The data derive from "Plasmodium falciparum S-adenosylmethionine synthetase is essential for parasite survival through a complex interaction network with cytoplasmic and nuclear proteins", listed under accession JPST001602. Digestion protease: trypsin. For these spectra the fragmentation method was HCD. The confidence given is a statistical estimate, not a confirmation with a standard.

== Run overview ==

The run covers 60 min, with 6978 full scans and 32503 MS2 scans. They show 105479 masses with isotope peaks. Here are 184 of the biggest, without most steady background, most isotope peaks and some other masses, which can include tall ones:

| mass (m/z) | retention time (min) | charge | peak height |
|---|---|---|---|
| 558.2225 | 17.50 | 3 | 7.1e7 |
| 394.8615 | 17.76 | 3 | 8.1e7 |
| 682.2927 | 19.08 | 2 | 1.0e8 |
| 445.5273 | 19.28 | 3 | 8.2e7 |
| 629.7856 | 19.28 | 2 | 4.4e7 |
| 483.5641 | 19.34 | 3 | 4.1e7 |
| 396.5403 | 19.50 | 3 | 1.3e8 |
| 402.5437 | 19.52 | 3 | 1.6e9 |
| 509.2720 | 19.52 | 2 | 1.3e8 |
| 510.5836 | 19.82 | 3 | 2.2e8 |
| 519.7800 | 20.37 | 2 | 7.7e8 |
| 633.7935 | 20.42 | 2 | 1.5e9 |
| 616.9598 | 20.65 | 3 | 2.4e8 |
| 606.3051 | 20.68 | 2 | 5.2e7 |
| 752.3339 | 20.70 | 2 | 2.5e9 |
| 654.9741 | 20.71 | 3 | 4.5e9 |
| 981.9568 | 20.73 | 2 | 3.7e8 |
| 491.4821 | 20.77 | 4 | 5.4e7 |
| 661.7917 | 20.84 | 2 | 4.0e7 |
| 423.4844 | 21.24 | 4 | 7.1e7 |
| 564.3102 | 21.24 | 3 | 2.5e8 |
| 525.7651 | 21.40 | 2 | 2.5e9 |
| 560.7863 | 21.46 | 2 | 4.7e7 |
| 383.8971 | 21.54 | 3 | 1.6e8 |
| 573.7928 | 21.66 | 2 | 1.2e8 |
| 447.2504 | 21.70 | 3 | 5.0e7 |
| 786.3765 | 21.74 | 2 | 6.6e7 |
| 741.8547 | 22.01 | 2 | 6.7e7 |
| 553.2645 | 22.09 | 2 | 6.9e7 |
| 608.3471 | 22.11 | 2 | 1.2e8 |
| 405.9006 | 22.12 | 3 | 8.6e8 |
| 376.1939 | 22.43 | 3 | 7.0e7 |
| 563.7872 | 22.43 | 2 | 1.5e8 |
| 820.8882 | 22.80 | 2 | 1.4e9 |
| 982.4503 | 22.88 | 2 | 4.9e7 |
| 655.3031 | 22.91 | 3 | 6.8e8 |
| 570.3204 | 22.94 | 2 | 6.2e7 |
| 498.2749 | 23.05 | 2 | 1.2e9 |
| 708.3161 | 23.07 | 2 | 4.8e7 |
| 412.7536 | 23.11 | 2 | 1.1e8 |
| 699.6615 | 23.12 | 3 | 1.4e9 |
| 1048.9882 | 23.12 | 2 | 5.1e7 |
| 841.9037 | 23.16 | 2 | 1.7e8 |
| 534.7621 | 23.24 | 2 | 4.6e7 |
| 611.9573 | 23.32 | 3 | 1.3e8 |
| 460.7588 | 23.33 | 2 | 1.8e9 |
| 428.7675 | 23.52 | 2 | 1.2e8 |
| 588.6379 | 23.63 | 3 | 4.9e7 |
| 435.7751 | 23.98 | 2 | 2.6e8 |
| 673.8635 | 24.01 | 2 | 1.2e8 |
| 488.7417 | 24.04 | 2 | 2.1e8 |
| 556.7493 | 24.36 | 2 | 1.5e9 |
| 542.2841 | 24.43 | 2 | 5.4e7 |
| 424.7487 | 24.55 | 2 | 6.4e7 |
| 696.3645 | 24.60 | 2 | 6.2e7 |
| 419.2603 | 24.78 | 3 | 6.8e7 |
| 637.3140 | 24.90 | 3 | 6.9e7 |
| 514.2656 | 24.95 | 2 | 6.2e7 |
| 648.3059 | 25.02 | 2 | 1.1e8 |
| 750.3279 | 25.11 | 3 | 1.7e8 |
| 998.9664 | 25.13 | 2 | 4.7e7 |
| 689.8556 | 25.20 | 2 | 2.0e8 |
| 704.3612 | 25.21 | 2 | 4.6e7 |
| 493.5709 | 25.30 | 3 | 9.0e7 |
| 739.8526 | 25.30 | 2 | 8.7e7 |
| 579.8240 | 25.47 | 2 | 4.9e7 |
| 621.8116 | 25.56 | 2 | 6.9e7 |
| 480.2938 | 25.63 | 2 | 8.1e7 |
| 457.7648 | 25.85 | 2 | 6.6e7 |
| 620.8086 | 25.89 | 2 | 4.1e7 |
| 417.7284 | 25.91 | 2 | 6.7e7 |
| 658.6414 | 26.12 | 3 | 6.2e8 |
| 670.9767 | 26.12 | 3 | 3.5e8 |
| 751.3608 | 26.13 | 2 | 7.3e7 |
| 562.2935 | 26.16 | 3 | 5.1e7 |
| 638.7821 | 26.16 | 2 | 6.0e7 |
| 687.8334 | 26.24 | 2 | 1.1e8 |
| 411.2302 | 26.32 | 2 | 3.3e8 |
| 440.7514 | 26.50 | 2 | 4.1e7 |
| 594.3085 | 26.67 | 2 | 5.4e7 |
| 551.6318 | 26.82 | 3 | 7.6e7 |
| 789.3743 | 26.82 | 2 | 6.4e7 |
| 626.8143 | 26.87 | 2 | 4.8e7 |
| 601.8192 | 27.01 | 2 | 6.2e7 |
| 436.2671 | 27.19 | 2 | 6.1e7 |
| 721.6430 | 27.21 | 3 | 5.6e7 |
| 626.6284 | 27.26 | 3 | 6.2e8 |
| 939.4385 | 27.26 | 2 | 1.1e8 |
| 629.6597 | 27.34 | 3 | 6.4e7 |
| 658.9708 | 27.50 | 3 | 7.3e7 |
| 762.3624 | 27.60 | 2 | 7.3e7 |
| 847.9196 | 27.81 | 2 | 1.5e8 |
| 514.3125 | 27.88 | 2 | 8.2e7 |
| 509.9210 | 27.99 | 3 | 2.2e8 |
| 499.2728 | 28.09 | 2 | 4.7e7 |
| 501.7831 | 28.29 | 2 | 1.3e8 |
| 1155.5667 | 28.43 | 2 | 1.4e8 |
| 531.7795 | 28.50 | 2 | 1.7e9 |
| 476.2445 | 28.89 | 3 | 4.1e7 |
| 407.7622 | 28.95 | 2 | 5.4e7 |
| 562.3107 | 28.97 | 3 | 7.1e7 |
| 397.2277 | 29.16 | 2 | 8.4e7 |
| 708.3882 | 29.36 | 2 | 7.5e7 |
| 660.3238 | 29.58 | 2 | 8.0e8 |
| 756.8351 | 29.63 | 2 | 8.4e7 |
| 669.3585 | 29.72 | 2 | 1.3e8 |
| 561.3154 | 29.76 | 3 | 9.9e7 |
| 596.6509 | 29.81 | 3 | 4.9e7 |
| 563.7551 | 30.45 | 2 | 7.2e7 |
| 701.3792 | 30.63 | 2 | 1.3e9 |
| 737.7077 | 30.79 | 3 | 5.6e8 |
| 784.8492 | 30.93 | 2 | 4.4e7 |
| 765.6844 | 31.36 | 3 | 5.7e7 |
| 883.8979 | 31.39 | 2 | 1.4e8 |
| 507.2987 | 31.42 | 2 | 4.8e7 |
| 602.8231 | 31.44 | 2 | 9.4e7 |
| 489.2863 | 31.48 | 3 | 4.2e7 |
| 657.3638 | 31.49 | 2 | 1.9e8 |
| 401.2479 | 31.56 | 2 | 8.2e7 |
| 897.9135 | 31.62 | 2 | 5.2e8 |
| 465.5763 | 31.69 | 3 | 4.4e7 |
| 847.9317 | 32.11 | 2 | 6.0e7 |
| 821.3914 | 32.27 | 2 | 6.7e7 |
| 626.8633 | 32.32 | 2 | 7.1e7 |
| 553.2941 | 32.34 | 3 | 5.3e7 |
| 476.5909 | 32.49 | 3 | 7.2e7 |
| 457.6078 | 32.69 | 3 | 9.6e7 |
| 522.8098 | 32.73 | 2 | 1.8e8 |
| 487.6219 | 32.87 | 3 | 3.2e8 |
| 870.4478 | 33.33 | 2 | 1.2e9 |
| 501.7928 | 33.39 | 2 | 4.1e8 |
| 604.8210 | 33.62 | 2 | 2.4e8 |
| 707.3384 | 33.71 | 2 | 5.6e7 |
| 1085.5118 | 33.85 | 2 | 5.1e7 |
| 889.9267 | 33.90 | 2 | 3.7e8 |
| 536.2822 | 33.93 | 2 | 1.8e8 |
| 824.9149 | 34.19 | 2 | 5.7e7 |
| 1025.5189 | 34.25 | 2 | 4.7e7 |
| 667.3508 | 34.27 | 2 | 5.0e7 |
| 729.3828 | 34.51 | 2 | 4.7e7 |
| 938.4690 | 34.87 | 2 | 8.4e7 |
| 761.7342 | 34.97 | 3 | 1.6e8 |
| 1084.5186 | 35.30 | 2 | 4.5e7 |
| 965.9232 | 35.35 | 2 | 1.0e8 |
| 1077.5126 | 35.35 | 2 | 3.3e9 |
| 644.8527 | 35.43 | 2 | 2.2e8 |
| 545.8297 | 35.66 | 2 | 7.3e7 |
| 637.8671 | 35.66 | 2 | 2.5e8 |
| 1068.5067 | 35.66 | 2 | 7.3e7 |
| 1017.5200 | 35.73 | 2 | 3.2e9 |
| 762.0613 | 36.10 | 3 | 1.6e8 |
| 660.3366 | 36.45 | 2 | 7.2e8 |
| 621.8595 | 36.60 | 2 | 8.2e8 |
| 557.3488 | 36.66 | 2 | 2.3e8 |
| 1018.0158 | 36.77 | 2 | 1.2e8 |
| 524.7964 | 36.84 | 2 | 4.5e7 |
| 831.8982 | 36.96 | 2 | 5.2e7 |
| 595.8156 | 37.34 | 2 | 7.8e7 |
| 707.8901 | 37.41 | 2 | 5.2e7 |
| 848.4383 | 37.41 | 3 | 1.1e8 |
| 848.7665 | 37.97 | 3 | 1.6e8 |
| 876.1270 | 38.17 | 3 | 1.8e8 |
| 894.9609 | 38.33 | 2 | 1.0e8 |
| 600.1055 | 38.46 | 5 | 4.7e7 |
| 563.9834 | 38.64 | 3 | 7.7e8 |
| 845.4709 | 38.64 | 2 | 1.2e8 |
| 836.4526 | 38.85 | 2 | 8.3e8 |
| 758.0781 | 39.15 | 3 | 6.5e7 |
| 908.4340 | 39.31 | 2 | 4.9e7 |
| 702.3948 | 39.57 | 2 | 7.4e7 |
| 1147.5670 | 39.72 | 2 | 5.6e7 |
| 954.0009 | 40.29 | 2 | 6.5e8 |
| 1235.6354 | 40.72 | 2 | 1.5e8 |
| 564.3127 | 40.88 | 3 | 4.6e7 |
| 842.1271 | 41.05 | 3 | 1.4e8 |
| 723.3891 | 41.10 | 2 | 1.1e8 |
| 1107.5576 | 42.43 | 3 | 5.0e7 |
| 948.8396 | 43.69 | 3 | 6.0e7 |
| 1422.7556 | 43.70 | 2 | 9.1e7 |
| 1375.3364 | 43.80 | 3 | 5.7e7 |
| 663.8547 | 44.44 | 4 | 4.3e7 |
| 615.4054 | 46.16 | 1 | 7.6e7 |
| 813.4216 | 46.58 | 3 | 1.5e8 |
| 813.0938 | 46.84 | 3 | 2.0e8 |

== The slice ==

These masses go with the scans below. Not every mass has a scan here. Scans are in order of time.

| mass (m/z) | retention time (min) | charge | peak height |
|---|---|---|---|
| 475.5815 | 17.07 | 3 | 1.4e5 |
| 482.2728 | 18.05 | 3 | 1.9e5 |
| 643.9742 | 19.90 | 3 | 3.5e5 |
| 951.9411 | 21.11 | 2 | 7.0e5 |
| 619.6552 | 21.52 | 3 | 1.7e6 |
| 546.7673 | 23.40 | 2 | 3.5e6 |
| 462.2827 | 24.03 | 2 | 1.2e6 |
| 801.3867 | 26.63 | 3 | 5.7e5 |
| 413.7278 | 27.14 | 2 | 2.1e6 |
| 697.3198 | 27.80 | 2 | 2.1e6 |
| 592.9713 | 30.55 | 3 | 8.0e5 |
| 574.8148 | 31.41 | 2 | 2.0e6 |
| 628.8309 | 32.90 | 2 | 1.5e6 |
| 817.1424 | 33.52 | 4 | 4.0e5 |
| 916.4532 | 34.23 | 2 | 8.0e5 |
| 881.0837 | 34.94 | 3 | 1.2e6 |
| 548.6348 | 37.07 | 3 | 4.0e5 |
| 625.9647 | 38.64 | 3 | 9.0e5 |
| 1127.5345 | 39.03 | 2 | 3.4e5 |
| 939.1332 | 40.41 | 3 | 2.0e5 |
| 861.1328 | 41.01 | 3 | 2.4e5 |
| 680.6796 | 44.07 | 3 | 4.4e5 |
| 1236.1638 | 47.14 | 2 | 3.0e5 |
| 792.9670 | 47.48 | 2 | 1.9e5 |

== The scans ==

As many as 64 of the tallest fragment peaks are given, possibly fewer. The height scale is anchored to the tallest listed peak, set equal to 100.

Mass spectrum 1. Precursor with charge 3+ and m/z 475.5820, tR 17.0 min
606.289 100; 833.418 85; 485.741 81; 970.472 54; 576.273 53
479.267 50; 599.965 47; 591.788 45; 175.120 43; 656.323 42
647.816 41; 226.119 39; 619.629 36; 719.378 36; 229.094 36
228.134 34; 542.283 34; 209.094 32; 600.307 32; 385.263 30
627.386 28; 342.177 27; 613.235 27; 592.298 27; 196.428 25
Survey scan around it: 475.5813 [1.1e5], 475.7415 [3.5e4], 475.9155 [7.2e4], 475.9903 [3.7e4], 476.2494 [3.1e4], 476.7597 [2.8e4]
Call: INNIHNITSNER (99%)
Explained peaks:
  175.120 y1+
  228.134 b2+
  229.094 int. NN
  342.177 b3+
  485.741 y8++
  542.283 y9++
  606.289 y5+
  647.816 y11-NH3++
  656.323 y11++
  719.378 y6+
  833.418 y7+
  970.472 y8+

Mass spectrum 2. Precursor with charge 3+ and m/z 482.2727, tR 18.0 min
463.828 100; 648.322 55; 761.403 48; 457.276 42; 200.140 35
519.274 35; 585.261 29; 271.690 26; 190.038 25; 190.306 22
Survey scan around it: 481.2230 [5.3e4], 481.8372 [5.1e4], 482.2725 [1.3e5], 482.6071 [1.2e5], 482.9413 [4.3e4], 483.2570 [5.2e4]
Call: KINTINIEDKEK (90%)
Explained peaks:
  457.276 b4+
  519.274 y4+
  648.322 y5+
  761.403 y6+

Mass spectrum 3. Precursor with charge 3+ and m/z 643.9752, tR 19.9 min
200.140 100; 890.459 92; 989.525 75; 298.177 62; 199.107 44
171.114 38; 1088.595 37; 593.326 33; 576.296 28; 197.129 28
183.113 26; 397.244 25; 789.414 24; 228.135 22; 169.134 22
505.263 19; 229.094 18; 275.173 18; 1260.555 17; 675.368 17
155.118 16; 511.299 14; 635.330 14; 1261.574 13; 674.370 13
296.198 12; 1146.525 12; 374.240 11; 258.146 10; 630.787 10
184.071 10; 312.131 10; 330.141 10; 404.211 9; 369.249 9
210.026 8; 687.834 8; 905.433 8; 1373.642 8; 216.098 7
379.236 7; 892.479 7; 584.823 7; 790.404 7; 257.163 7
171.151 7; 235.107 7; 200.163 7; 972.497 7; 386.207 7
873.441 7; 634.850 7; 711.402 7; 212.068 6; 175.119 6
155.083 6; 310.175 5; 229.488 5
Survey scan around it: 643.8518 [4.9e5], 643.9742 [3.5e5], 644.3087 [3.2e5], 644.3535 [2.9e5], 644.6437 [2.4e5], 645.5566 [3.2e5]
Call: NINNTLNDDNQYHNIK (90%)
Explained peaks:
  200.140 a2+
  228.135 b2+
  374.240 y3+
  511.299 y4+
  630.787 y10++
  674.370 y5+
  1146.525 y9+
  1260.555 y10+
  1373.642 y11+
Probable co-eluting peptide: TPVVTNVATEQK [z=2] - b2+ 199.107, y2+ 275.173, b3+ 298.177, b4+ 397.244, y3+ 404.211, y4+ 505.263, y5+ 576.296, y6+ 675.368, b7+ 711.402, y7+ 789.414, y8+ 890.459, y9+ 989.525, y10+ 1088.595

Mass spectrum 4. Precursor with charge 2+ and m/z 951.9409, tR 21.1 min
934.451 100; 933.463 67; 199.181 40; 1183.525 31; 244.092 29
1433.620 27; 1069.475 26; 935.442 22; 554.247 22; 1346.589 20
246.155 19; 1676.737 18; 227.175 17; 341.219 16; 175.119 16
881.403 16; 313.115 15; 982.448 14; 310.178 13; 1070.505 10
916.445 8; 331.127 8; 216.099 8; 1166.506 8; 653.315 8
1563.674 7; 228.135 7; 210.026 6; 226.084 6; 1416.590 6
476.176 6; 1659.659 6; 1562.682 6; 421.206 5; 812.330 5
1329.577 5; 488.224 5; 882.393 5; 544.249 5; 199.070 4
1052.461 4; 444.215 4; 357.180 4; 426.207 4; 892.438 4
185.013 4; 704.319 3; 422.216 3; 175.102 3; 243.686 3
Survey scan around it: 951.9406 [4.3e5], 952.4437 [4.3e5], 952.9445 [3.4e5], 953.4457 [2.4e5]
Call: IINESYNSTNNVDEYK (99%)
Explained peaks:
  199.181 a2+
  216.099 int. TN
  226.084 int. NE-H2O
  227.175 b2+
  228.135 int. IN
  244.092 int. NE
  310.178 y2+
  313.115 int. NES-H2O
  331.127 int. NES
  341.219 b3+
  357.180 int. INE
  421.206 y3-H2O+
  554.247 y4+
  653.315 y5+
  881.403 y7+
  982.448 y8+
  1052.461 y9-NH3+
  1069.475 y9+
  1166.506 y10-NH3+
  1183.525 y10+
  1346.589 y11+
  1416.590 y12-NH3+
  1433.620 y12+

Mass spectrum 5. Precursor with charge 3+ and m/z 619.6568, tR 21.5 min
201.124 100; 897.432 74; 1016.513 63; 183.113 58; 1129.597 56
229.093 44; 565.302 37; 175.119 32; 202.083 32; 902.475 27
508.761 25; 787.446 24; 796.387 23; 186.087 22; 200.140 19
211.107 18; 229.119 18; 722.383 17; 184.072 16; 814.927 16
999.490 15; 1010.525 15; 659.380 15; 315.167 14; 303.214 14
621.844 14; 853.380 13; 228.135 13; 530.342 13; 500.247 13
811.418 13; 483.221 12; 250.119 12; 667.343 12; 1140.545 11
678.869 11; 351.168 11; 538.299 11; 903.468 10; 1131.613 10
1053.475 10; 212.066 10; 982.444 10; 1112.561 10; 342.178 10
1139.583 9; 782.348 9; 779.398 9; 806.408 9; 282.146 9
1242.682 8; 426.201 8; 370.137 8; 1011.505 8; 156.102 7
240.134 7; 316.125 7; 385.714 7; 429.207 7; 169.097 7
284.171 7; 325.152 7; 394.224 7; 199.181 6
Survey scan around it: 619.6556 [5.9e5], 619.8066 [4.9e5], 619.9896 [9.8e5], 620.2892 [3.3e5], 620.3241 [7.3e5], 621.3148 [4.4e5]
Call: EVANSNILNDQENIKR (99%)
Explained peaks:
  175.119 y1+
  184.072 int. NS-H2O
  186.087 int. AN
  200.140 y3-NH3++
  201.124 a2+
  202.083 int. NS
  211.107 b2-H2O+
  228.135 int. NI
  229.119 b2+
  282.146 b3-H2O+
  303.214 y2+
  315.167 int. SNI
  316.125 int. NSN
  385.714 y6-NH3++
  394.224 y6++
  429.207 int. NSNI
  483.221 b5-H2O+
  500.247 y8-NH3++
  508.761 y8++
  530.342 y4+
  565.302 y9++
  621.844 y10++
  659.380 y5+
  678.869 y11++
  722.383 y12++
  779.398 y13++
  787.446 y6+
  806.408 y14-NH3++
  814.927 y14++
  902.475 y7+
  999.490 y8-NH3+
  1016.513 y8+
  1112.561 y9-NH3+
  1129.597 y9+
  1242.682 y10+

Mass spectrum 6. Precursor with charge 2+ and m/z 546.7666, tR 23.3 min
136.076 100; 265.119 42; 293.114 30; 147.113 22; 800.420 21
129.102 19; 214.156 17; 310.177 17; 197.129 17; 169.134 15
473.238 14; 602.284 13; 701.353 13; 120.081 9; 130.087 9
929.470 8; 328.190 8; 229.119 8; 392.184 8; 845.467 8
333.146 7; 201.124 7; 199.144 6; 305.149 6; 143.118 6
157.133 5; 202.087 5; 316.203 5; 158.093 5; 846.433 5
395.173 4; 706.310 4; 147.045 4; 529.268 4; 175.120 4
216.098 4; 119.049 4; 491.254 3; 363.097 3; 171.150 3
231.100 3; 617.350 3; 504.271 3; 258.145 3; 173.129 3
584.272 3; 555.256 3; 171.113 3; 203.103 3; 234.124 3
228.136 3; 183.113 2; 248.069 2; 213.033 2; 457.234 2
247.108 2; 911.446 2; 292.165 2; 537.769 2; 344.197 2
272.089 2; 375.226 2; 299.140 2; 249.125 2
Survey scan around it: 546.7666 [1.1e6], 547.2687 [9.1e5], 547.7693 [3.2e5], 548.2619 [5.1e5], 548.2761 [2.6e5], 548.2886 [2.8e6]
Call: YEVVEYYK (99%)
Explained peaks:
  129.102 y1-H2O+
  130.087 y1-NH3+
  136.076 immonium Y
  147.113 y1+
  171.150 int. VV-CO
  199.144 int. VV
  201.124 int. EV-CO
  229.119 int. EV
  265.119 a2+
  292.165 y2-H2O+
  293.114 b2+
  310.177 y2+
  328.190 int. EVV
  392.184 b3+
  457.234 int. EVVE
  473.238 y3+
  491.254 b4+
  537.769 parent-H2O++
  584.272 y4-H2O+
  602.284 y4+
  701.353 y5+
  800.420 y6+
  911.446 y7-H2O+
  929.470 y7+

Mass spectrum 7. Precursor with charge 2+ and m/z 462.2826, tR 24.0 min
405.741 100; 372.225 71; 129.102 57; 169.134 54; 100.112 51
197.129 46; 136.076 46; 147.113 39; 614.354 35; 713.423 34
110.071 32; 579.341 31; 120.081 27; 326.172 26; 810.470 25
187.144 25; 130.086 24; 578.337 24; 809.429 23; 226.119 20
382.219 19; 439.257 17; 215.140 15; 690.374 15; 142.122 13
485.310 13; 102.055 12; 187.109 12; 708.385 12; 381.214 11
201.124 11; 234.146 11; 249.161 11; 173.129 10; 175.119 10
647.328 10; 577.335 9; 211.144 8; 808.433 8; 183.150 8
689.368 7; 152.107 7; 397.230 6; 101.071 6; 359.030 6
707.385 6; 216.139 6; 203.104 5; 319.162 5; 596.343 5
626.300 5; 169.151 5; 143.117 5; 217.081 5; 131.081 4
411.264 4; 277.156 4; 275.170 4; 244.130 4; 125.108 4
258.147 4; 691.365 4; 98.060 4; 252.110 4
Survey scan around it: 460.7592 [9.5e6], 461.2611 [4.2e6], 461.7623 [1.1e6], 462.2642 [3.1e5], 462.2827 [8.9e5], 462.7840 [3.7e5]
Call: IPVEIPQK (99%)
Explained peaks:
  101.071 immonium Q
  102.055 immonium E
  129.102 y1-H2O+
  130.086 y1-NH3+
  147.113 y1+
  183.150 a2+
  211.144 b2+
  258.147 y2-NH3+
  275.170 y2+
  326.172 int. PVE
  372.225 y3+
  397.230 y7-NH3++
  405.741 y7++
  411.264 a4+
  439.257 b4+
  485.310 y4+
  596.343 y5-H2O+
  614.354 y5+
  713.423 y6+
  810.470 y7+

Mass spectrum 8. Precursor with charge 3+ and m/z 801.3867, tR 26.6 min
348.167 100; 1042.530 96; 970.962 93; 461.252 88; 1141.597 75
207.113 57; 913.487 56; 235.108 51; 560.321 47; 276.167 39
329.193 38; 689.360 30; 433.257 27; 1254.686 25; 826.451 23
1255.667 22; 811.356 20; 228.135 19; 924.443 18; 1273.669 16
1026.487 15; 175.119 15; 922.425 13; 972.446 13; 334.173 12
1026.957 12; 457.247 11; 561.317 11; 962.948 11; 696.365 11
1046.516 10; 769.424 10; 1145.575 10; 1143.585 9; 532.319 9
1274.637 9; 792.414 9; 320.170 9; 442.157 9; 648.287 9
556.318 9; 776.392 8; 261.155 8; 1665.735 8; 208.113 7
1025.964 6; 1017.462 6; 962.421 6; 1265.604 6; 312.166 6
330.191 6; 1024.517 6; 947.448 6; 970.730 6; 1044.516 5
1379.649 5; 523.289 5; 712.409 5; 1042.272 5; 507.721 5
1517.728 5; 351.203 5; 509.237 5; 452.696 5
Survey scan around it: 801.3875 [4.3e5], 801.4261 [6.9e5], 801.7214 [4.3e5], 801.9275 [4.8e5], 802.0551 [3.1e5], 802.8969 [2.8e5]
Call: SFVQPPTEHNNNLLYQEDTR (99%)
Explained peaks:
  175.119 y1+
  207.113 a2+
  235.108 b2+
  276.167 y2+
  334.173 b3+
  648.287 y5+
  811.356 y6+
  922.425 y15++
  924.443 y7+
  970.962 y16++
  1025.964 y17-H2O++
  1026.487 y17-NH3++
  1265.604 y10+
  1379.649 y11+

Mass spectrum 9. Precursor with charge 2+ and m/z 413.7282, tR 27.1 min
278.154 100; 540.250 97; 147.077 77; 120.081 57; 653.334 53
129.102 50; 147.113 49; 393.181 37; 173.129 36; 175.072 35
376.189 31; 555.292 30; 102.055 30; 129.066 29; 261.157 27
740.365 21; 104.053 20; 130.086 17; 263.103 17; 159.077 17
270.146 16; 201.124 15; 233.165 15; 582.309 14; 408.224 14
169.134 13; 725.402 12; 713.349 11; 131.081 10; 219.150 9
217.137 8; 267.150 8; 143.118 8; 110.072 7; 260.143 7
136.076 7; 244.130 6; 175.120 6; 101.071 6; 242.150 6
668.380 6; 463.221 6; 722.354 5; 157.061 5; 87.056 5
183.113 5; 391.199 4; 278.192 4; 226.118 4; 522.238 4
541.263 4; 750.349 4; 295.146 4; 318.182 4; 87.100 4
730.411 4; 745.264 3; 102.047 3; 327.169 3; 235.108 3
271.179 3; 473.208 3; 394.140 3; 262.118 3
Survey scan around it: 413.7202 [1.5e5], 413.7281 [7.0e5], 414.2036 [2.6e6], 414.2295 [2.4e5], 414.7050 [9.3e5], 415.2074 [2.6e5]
Call: TGIFFNK (99%)
Explained peaks:
  87.056 immonium N
  120.081 immonium F
  129.102 y1-H2O+
  130.086 y1-NH3+
  131.081 a2+
  147.113 y1+
  159.077 b2+
  244.130 y2-NH3+
  261.157 y2+
  278.154 y4++
  318.182 int. GIF
  391.199 y3-NH3+
  408.224 y3+
  555.292 y4+
  668.380 y5+
  725.402 y6+
Probable co-eluting peptide: SSIFDMK [z=2] - b2+ 175.072, y3+ 393.181, y4+ 540.250, y5+ 653.334, y6+ 740.365

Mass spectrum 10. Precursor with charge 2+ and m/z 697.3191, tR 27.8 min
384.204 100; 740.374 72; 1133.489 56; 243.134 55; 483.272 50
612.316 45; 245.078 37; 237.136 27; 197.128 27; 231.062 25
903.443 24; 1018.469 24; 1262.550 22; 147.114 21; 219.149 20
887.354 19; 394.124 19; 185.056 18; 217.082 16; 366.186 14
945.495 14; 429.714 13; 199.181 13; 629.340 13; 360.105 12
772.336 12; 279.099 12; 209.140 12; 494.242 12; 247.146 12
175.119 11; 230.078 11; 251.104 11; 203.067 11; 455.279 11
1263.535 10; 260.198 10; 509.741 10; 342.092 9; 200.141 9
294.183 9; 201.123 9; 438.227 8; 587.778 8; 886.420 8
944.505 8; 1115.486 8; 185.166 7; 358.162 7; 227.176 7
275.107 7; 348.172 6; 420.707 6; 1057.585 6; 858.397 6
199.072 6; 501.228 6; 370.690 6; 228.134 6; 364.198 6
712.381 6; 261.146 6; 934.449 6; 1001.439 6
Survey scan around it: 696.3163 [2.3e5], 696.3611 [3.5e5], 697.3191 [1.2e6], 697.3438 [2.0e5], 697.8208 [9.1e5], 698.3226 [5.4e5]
Call: FVHVEQYDDEL (99%)
Explained peaks:
  203.067 int. DD-CO
  209.140 int. VH-CO
  217.082 int. DE-CO
  219.149 a2+
  231.062 int. DD
  237.136 int. VH
  243.134 y2-H2O+
  245.078 int. DE
  247.146 b2+
  251.104 int. YD-CO
  261.146 y2+
  279.099 int. YD
  342.092 int. DDE-H2O
  358.162 y3-H2O+
  360.105 int. DDE
  370.690 b6++
  384.204 b3+
  394.124 int. YDD
  455.279 a4+
  483.272 b4+
  494.242 int. HVEQ
  501.228 b8-NH3++
  509.741 b8++
  612.316 b5+
  712.381 a6+
  740.374 b6+
  886.420 b7-NH3+
  903.443 b7+
  1001.439 b8-NH3+
  1018.469 b8+
  1115.486 b9-H2O+
  1133.489 b9+
  1262.550 b10+

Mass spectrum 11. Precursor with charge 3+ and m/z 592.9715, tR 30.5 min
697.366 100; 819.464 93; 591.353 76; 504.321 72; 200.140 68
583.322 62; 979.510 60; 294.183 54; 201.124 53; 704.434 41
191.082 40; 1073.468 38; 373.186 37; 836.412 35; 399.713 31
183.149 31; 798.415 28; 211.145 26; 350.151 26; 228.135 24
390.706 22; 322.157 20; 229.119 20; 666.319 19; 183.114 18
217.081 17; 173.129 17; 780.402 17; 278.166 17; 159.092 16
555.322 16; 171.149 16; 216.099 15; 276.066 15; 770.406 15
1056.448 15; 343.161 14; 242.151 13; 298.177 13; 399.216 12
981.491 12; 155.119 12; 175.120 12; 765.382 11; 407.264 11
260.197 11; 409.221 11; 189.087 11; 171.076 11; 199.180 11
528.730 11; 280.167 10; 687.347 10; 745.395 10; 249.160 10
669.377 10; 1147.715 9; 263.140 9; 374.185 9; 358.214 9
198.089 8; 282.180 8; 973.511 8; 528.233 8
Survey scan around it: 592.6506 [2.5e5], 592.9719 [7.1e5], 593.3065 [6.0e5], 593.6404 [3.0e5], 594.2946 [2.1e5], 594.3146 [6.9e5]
Call: TDRPLNTC(+57.02)DISPLFK (99%)
Explained peaks:
  173.129 int. IS-CO
  183.114 int. IS-H2O
  183.149 int. PL-CO
  189.087 a2+
  198.089 int. NT-H2O
  200.140 int. LN-CO
  201.124 int. IS
  211.145 int. PL
  216.099 int. NT
  217.081 b2+
  228.135 int. LN
  229.119 int. DI
  276.066 int. C(+57.02)D
  280.167 int. ISP-H2O
  294.183 y2+
  298.177 int. ISP
  358.214 int. PLF
  373.186 b3+
  390.706 b7-H2O++
  399.713 b7++
  407.264 y3+
  504.321 y4+
  528.233 b9-H2O++
  528.730 b9-NH3++
  583.322 b5+
  591.353 y5+
  697.366 b6+
  704.434 y6+
  780.402 b7-H2O+
  798.415 b7+
  819.464 y7+
  979.510 y8+
  1056.448 b9-NH3+
  1073.468 b9+

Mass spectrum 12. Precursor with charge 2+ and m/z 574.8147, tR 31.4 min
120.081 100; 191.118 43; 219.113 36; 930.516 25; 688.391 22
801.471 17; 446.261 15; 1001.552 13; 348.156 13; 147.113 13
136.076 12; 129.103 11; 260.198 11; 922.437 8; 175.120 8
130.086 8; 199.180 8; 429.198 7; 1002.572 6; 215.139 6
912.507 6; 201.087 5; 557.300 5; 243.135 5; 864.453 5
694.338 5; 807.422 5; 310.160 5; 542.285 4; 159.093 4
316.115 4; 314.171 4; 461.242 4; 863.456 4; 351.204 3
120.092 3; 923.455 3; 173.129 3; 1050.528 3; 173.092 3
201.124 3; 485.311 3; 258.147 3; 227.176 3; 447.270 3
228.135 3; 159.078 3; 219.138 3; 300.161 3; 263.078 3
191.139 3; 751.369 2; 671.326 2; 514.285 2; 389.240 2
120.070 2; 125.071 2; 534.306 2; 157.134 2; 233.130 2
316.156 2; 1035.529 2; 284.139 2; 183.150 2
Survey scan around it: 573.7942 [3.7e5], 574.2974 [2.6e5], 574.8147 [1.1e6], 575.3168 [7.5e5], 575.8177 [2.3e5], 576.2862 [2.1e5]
Call: FAELLEGEIK (99%)
Explained peaks:
  120.081 immonium F
  129.103 y1-H2O+
  130.086 y1-NH3+
  147.113 y1+
  173.092 int. AE-CO
  191.118 a2+
  199.180 int. LL-CO
  201.087 int. AE
  215.139 int. EL-CO
  219.113 b2+
  227.176 int. LL
  243.135 int. EL
  260.198 y2+
  314.171 int. AEL
  316.115 int. EGE
  348.156 b3+
  389.240 y3+
  429.198 int. LEGE
  446.261 y4+
  461.242 b4+
  688.391 y6+
  801.471 y7+
  912.507 y8-H2O+
  930.516 y8+
  1001.552 y9+

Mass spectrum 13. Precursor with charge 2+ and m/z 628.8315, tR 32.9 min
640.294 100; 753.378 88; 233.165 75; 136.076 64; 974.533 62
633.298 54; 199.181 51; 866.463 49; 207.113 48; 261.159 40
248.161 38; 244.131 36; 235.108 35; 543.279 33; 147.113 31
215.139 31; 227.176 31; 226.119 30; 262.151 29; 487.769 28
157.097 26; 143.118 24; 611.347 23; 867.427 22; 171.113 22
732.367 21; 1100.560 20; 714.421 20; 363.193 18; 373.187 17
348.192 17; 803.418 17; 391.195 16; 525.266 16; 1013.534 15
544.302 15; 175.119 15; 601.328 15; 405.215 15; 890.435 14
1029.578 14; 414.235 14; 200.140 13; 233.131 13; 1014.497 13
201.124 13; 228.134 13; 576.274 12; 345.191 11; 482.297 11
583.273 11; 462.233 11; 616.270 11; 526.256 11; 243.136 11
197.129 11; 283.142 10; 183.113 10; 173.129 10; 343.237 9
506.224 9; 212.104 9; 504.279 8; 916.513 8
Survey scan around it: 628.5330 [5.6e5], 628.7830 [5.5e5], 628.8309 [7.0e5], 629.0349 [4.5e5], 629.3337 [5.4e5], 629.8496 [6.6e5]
Call: RVNM(+15.99)VHIESR (55%); or anything else (45%)
Explained peaks:
  175.119 y1+
  262.151 y2+
  373.187 y3-H2O+
  391.195 y3+
  504.279 y4+
  753.378 b6+
  866.463 b7+
  1100.560 y9+

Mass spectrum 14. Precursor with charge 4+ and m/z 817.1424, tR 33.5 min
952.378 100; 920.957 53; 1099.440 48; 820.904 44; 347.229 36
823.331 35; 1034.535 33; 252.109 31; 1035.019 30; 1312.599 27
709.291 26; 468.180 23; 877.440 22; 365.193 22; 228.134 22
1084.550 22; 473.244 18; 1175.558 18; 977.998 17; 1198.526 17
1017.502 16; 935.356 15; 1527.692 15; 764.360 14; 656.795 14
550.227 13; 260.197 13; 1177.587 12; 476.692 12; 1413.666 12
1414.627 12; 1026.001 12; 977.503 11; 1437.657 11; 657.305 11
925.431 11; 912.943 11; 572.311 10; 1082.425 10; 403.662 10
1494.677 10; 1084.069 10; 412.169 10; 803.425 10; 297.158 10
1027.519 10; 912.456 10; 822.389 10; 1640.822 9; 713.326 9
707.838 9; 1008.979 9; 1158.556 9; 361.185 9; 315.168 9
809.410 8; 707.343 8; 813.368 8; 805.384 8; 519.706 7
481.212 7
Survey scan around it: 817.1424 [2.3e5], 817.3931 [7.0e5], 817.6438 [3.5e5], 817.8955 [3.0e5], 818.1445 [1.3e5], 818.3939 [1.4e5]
Call: NHIDDNNEFVNLSILNTHDQEDNNISIK (99%)
Explained peaks:
  228.134 int. NL
  252.109 b2+
  260.197 y2+
  297.158 int. NLS-H2O
  315.168 int. NLS
  347.229 y3+
  361.185 int. FVN
  365.193 b3+
  403.662 b7-NH3++
  412.169 b7++
  468.180 b8-NH3++
  476.692 b8++
  550.227 b9++
  707.343 y12++
  707.838 y12++ M+1
  709.291 b6+
  713.326 b12++
  764.360 y13++
  803.425 y7+
  813.368 b14++
  820.904 y14++
  823.331 b7+
  877.440 y15++
  912.456 y16-NH3++
  920.957 y16++
  935.356 b8-NH3+
  952.378 b8+
  977.503 y17++
  977.998 y17++ M+1
  1026.001 y18-NH3++
  1034.535 y18++
  1082.425 b9-NH3+
  1084.069 y19++
  1099.440 b9+
  1158.556 b20-H2O++
  1175.558 y10+
  1198.526 b10+
  1312.599 y11+
  1413.666 y12+
  1494.677 b13-H2O+
  1527.692 y13+

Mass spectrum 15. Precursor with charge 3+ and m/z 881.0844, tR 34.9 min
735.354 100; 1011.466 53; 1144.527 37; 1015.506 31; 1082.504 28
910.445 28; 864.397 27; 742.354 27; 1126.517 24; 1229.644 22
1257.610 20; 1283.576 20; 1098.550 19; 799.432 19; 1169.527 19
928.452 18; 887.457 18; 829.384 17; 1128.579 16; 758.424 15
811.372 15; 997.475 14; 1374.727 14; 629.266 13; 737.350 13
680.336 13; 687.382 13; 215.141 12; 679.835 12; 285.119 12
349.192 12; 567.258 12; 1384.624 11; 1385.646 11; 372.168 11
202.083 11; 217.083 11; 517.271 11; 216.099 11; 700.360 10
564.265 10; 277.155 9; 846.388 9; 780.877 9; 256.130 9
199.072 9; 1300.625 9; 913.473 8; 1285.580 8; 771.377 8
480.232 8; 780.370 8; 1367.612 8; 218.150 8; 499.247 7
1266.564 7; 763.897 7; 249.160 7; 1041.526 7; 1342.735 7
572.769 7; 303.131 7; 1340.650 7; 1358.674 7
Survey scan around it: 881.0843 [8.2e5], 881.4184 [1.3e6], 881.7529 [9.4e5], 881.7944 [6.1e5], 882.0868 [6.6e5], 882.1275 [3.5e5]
Call: AYHEQLSVSEITNSAFEPASMMAK (99%)
Explained peaks:
  199.072 int. SE-H2O
  202.083 int. NS
  215.141 int. IT
  216.099 int. TN
  217.083 int. SE
  218.150 y2+
  256.130 int. PAS
  285.119 int. TNS-H2O
  303.131 int. TNS
  349.192 y3+
  372.168 b3+
  480.232 y4+
  499.247 b9-H2O++
  567.258 y5+
  572.769 b10++
  629.266 b5+
  679.835 b12++
  680.336 b12++ M+1
  735.354 y7+
  742.354 b6+
  780.370 b14++
  780.877 b14++ M+1
  811.372 b7-H2O+
  829.384 b7+
  846.388 y8-H2O+
  864.397 y8+
  910.445 b8-H2O+
  928.452 b8+
  997.475 b9-H2O+
  1011.466 y9+
  1082.504 y10+
  1126.517 b10-H2O+
  1144.527 b10+
  1169.527 y11+
  1257.610 b11+
  1266.564 y12-NH3+
  1283.576 y12+
  1340.650 b12-H2O+
  1358.674 b12+
  1367.612 y13-NH3+
  1384.624 y13+

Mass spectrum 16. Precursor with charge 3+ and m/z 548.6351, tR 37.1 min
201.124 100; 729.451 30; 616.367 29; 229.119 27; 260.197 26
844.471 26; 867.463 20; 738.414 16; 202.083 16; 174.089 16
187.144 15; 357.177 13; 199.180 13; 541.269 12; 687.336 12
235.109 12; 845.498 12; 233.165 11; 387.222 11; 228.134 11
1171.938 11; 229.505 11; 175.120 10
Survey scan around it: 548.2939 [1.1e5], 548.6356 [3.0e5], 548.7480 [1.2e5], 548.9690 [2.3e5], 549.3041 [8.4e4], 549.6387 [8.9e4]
Call: NSDKIELDIENLIK (99%)
Explained peaks:
  174.089 a2+
  187.144 y3++
  202.083 b2+
  260.197 y2+
  357.177 int. IEN
  616.367 y5+
  687.336 b6+
  729.451 y6+
  844.471 y7+

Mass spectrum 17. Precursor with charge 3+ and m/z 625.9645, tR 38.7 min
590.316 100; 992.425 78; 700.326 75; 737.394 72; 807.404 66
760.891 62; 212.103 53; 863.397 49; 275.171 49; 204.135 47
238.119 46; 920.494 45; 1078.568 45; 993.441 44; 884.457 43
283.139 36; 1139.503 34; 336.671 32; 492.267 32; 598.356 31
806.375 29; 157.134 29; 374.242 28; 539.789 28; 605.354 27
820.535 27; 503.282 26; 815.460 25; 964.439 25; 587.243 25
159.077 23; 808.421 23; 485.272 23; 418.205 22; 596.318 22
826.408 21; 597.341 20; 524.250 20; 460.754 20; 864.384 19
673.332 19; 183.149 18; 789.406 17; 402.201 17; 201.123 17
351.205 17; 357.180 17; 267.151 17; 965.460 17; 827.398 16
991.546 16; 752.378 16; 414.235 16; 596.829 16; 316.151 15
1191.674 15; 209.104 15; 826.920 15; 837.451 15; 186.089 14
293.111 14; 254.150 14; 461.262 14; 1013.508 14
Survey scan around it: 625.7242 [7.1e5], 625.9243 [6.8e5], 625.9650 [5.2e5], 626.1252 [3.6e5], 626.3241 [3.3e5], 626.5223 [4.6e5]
Call: ADERDIYEFFSEVAGK (99%)
Explained peaks:
  159.077 a2+
  204.135 y2+
  275.171 y3+
  316.151 int. SEV
  357.180 int. EVAG
  374.242 y4+
  485.272 y5-H2O+
  503.282 y5+
  587.243 b5+
  590.316 y6+
  700.326 b6+
  737.394 y7+
  863.397 b7+
  884.457 y8+
  964.439 a8+
  992.425 b8+
  1013.508 y9+
  1139.503 b9+
Probable co-eluting peptide: KVADALTNAVAHVDDMPNALSALSDLHAHK [z=5] - b4+ 414.235, y4+ 492.267, b6+ 598.356, y5+ 605.354, y8+ 920.494, y10+ 1078.568

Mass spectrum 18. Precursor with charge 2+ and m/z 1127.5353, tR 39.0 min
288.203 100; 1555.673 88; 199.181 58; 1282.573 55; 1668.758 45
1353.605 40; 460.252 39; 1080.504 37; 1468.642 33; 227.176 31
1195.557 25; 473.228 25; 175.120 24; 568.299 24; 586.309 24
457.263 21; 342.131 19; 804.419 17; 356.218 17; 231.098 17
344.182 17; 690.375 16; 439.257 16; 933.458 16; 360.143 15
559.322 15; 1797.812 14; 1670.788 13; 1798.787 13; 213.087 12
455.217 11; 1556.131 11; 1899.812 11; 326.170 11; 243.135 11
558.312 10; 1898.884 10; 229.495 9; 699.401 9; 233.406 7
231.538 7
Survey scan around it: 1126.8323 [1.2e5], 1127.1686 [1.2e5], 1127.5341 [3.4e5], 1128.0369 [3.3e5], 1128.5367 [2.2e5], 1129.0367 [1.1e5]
Call: IIETELSDASDFENMVGDLR (99%)
Explained peaks:
  175.120 y1+
  199.181 a2+
  213.087 int. ET-H2O
  227.176 b2+
  231.098 int. ET
  243.135 int. IE
  288.203 y2+
  326.170 int. IET-H2O
  342.131 int. ETE-H2O
  344.182 int. IET
  356.218 b3+
  360.143 int. ETE
  439.257 b4-H2O+
  457.263 b4+
  460.252 y4+
  473.228 int. IETE
  558.312 a5+
  559.322 y5+
  568.299 b5-H2O+
  586.309 b5+
  699.401 b6+
  933.458 y8+
  1080.504 y9+
  1195.557 y10+
  1282.573 y11+
  1353.605 y12+
  1468.642 y13+
  1555.673 y14+
  1668.758 y15+
  1797.812 y16+

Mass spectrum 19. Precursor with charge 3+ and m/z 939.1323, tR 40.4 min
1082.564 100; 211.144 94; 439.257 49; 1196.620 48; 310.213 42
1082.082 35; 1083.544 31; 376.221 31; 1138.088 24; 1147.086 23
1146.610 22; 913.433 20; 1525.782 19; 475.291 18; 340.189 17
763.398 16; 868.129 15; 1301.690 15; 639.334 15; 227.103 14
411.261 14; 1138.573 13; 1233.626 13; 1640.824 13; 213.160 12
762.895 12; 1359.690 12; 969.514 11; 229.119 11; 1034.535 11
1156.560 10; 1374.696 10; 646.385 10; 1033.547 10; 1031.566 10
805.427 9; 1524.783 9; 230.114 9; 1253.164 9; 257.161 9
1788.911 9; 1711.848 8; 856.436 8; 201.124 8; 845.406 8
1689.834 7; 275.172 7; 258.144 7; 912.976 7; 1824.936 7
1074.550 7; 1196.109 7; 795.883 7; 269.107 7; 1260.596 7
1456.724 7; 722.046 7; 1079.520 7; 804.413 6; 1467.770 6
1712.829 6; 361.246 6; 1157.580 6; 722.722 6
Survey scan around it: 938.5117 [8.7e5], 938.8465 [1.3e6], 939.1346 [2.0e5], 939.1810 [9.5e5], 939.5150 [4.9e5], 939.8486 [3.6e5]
Call: MHPALSEFPSYVFYDGSLQN(+0.98)GITLK (55%); or anything else (45%)
Explained peaks:
  269.107 b2+
  361.246 y3+
  646.385 y6+
  913.433 b8+
  1031.566 y10+
  1079.520 b10-H2O+
  1146.610 y11+
  1260.596 b11+
  1456.724 y13+
  1788.911 y16-NH3+

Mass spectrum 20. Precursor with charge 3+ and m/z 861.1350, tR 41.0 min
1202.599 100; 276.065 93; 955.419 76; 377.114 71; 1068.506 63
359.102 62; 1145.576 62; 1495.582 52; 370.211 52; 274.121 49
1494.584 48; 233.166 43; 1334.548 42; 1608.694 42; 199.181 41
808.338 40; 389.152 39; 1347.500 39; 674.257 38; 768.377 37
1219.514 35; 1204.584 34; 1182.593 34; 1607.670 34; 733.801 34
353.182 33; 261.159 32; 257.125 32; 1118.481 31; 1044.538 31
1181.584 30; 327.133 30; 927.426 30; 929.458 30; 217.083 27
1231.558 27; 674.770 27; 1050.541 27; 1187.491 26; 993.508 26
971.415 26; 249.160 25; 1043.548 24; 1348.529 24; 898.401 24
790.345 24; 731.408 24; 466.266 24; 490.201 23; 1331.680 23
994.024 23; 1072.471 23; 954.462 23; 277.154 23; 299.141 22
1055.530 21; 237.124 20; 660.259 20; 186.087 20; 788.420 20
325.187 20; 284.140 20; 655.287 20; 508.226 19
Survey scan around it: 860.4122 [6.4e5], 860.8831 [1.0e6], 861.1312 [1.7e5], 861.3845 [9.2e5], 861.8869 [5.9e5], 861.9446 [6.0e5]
Call: no reliable match

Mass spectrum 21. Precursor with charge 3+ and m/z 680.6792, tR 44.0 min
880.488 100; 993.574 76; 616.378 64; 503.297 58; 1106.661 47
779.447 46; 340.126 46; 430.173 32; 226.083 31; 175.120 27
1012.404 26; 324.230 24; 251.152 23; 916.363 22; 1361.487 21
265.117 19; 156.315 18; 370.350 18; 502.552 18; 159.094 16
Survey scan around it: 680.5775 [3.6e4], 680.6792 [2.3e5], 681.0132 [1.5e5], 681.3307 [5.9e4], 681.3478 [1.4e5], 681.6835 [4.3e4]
Call: ENNFYEHLITYLNTLR (90%)
Explained peaks:
  175.120 y1+
  226.083 b2-H2O+
  251.152 int. HL
  265.117 int. TY
  340.126 b3-H2O+
  430.173 int. YEH
  503.297 y4+
  616.378 y5+
  779.447 y6+
  880.488 y7+
  916.363 b7-H2O+
  993.574 y8+
  1106.661 y9+

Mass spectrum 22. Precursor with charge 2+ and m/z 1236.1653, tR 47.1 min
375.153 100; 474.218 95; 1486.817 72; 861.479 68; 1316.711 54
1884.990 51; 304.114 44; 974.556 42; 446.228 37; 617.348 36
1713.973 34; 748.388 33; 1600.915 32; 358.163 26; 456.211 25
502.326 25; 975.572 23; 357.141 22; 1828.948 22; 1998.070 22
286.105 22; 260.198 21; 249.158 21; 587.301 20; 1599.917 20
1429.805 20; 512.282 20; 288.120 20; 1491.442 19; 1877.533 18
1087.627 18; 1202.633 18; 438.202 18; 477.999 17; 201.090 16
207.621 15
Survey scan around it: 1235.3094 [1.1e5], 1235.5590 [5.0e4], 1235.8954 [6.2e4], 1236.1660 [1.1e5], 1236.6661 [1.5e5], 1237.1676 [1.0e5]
Call: SSEAVIGNNLGLNDIILMDLEIK (99%)
Explained peaks:
  260.198 y2+
  286.105 b3-H2O+
  288.120 int. SEA
  304.114 b3+
  357.141 b4-H2O+
  358.163 int. DLE
  375.153 b4+
  456.211 b5-H2O+
  474.218 b5+
  502.326 y4+
  587.301 b6+
  617.348 y5+
  748.388 y6+
  861.479 y7+
  974.556 y8+
  1087.627 y9+
  1316.711 y11+
  1429.805 y12+
  1486.817 y13+
  1599.917 y14+
  1600.915 y14+ M+1
  1713.973 y15+
  1884.990 y17+
  1998.070 y18+

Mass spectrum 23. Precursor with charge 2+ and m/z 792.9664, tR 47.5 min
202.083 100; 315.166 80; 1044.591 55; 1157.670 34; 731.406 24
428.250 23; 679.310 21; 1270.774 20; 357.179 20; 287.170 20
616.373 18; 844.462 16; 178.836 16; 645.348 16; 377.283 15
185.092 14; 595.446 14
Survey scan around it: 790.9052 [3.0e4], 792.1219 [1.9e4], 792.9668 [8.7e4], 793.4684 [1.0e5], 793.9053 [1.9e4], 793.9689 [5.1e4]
Call: SNILLSLLDINEIK (99%)
Explained peaks:
  202.083 b2+
  287.170 a3+
  315.166 b3+
  357.179 int. INE
  428.250 b4+
  616.373 y5+
  731.406 y6+
  844.462 y7+
  1044.591 y9+
  1157.670 y10+
  1270.774 y11+

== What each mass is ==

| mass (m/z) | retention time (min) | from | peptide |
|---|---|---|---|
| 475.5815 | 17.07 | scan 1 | INNIHNITSNER |
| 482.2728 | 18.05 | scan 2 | KINTINIEDKEK |
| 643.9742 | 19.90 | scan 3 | NINNTLNDDNQYHNIK |
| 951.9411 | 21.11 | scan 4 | IINESYNSTNNVDEYK |
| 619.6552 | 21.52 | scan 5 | EVANSNILNDQENIKR |
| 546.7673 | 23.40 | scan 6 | YEVVEYYK |
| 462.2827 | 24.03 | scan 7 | IPVEIPQK |
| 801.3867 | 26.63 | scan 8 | SFVQPPTEHNNNLLYQEDTR |
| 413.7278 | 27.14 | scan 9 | TGIFFNK |
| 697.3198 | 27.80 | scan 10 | FVHVEQYDDEL |
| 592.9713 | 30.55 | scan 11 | TDRPLNTC(+57.02)DISPLFK |
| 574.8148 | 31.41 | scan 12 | FAELLEGEIK |
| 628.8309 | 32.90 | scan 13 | RVNM(+15.99)VHIESR (uncertain) |
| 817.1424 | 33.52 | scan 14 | NHIDDNNEFVNLSILNTHDQEDNNISIK |
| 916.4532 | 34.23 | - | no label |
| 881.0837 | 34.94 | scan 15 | AYHEQLSVSEITNSAFEPASMMAK |
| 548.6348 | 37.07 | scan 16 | NSDKIELDIENLIK |
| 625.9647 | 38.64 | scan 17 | ADERDIYEFFSEVAGK |
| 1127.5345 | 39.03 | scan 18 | IIETELSDASDFENMVGDLR |
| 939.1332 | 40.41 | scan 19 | MHPALSEFPSYVFYDGSLQN(+0.98)GITLK (uncertain) |
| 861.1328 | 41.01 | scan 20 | no label |
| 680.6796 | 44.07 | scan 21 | ENNFYEHLITYLNTLR |
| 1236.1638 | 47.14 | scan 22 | SSEAVIGNNLGLNDIILMDLEIK |
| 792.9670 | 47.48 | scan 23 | SNILLSLLDINEIK |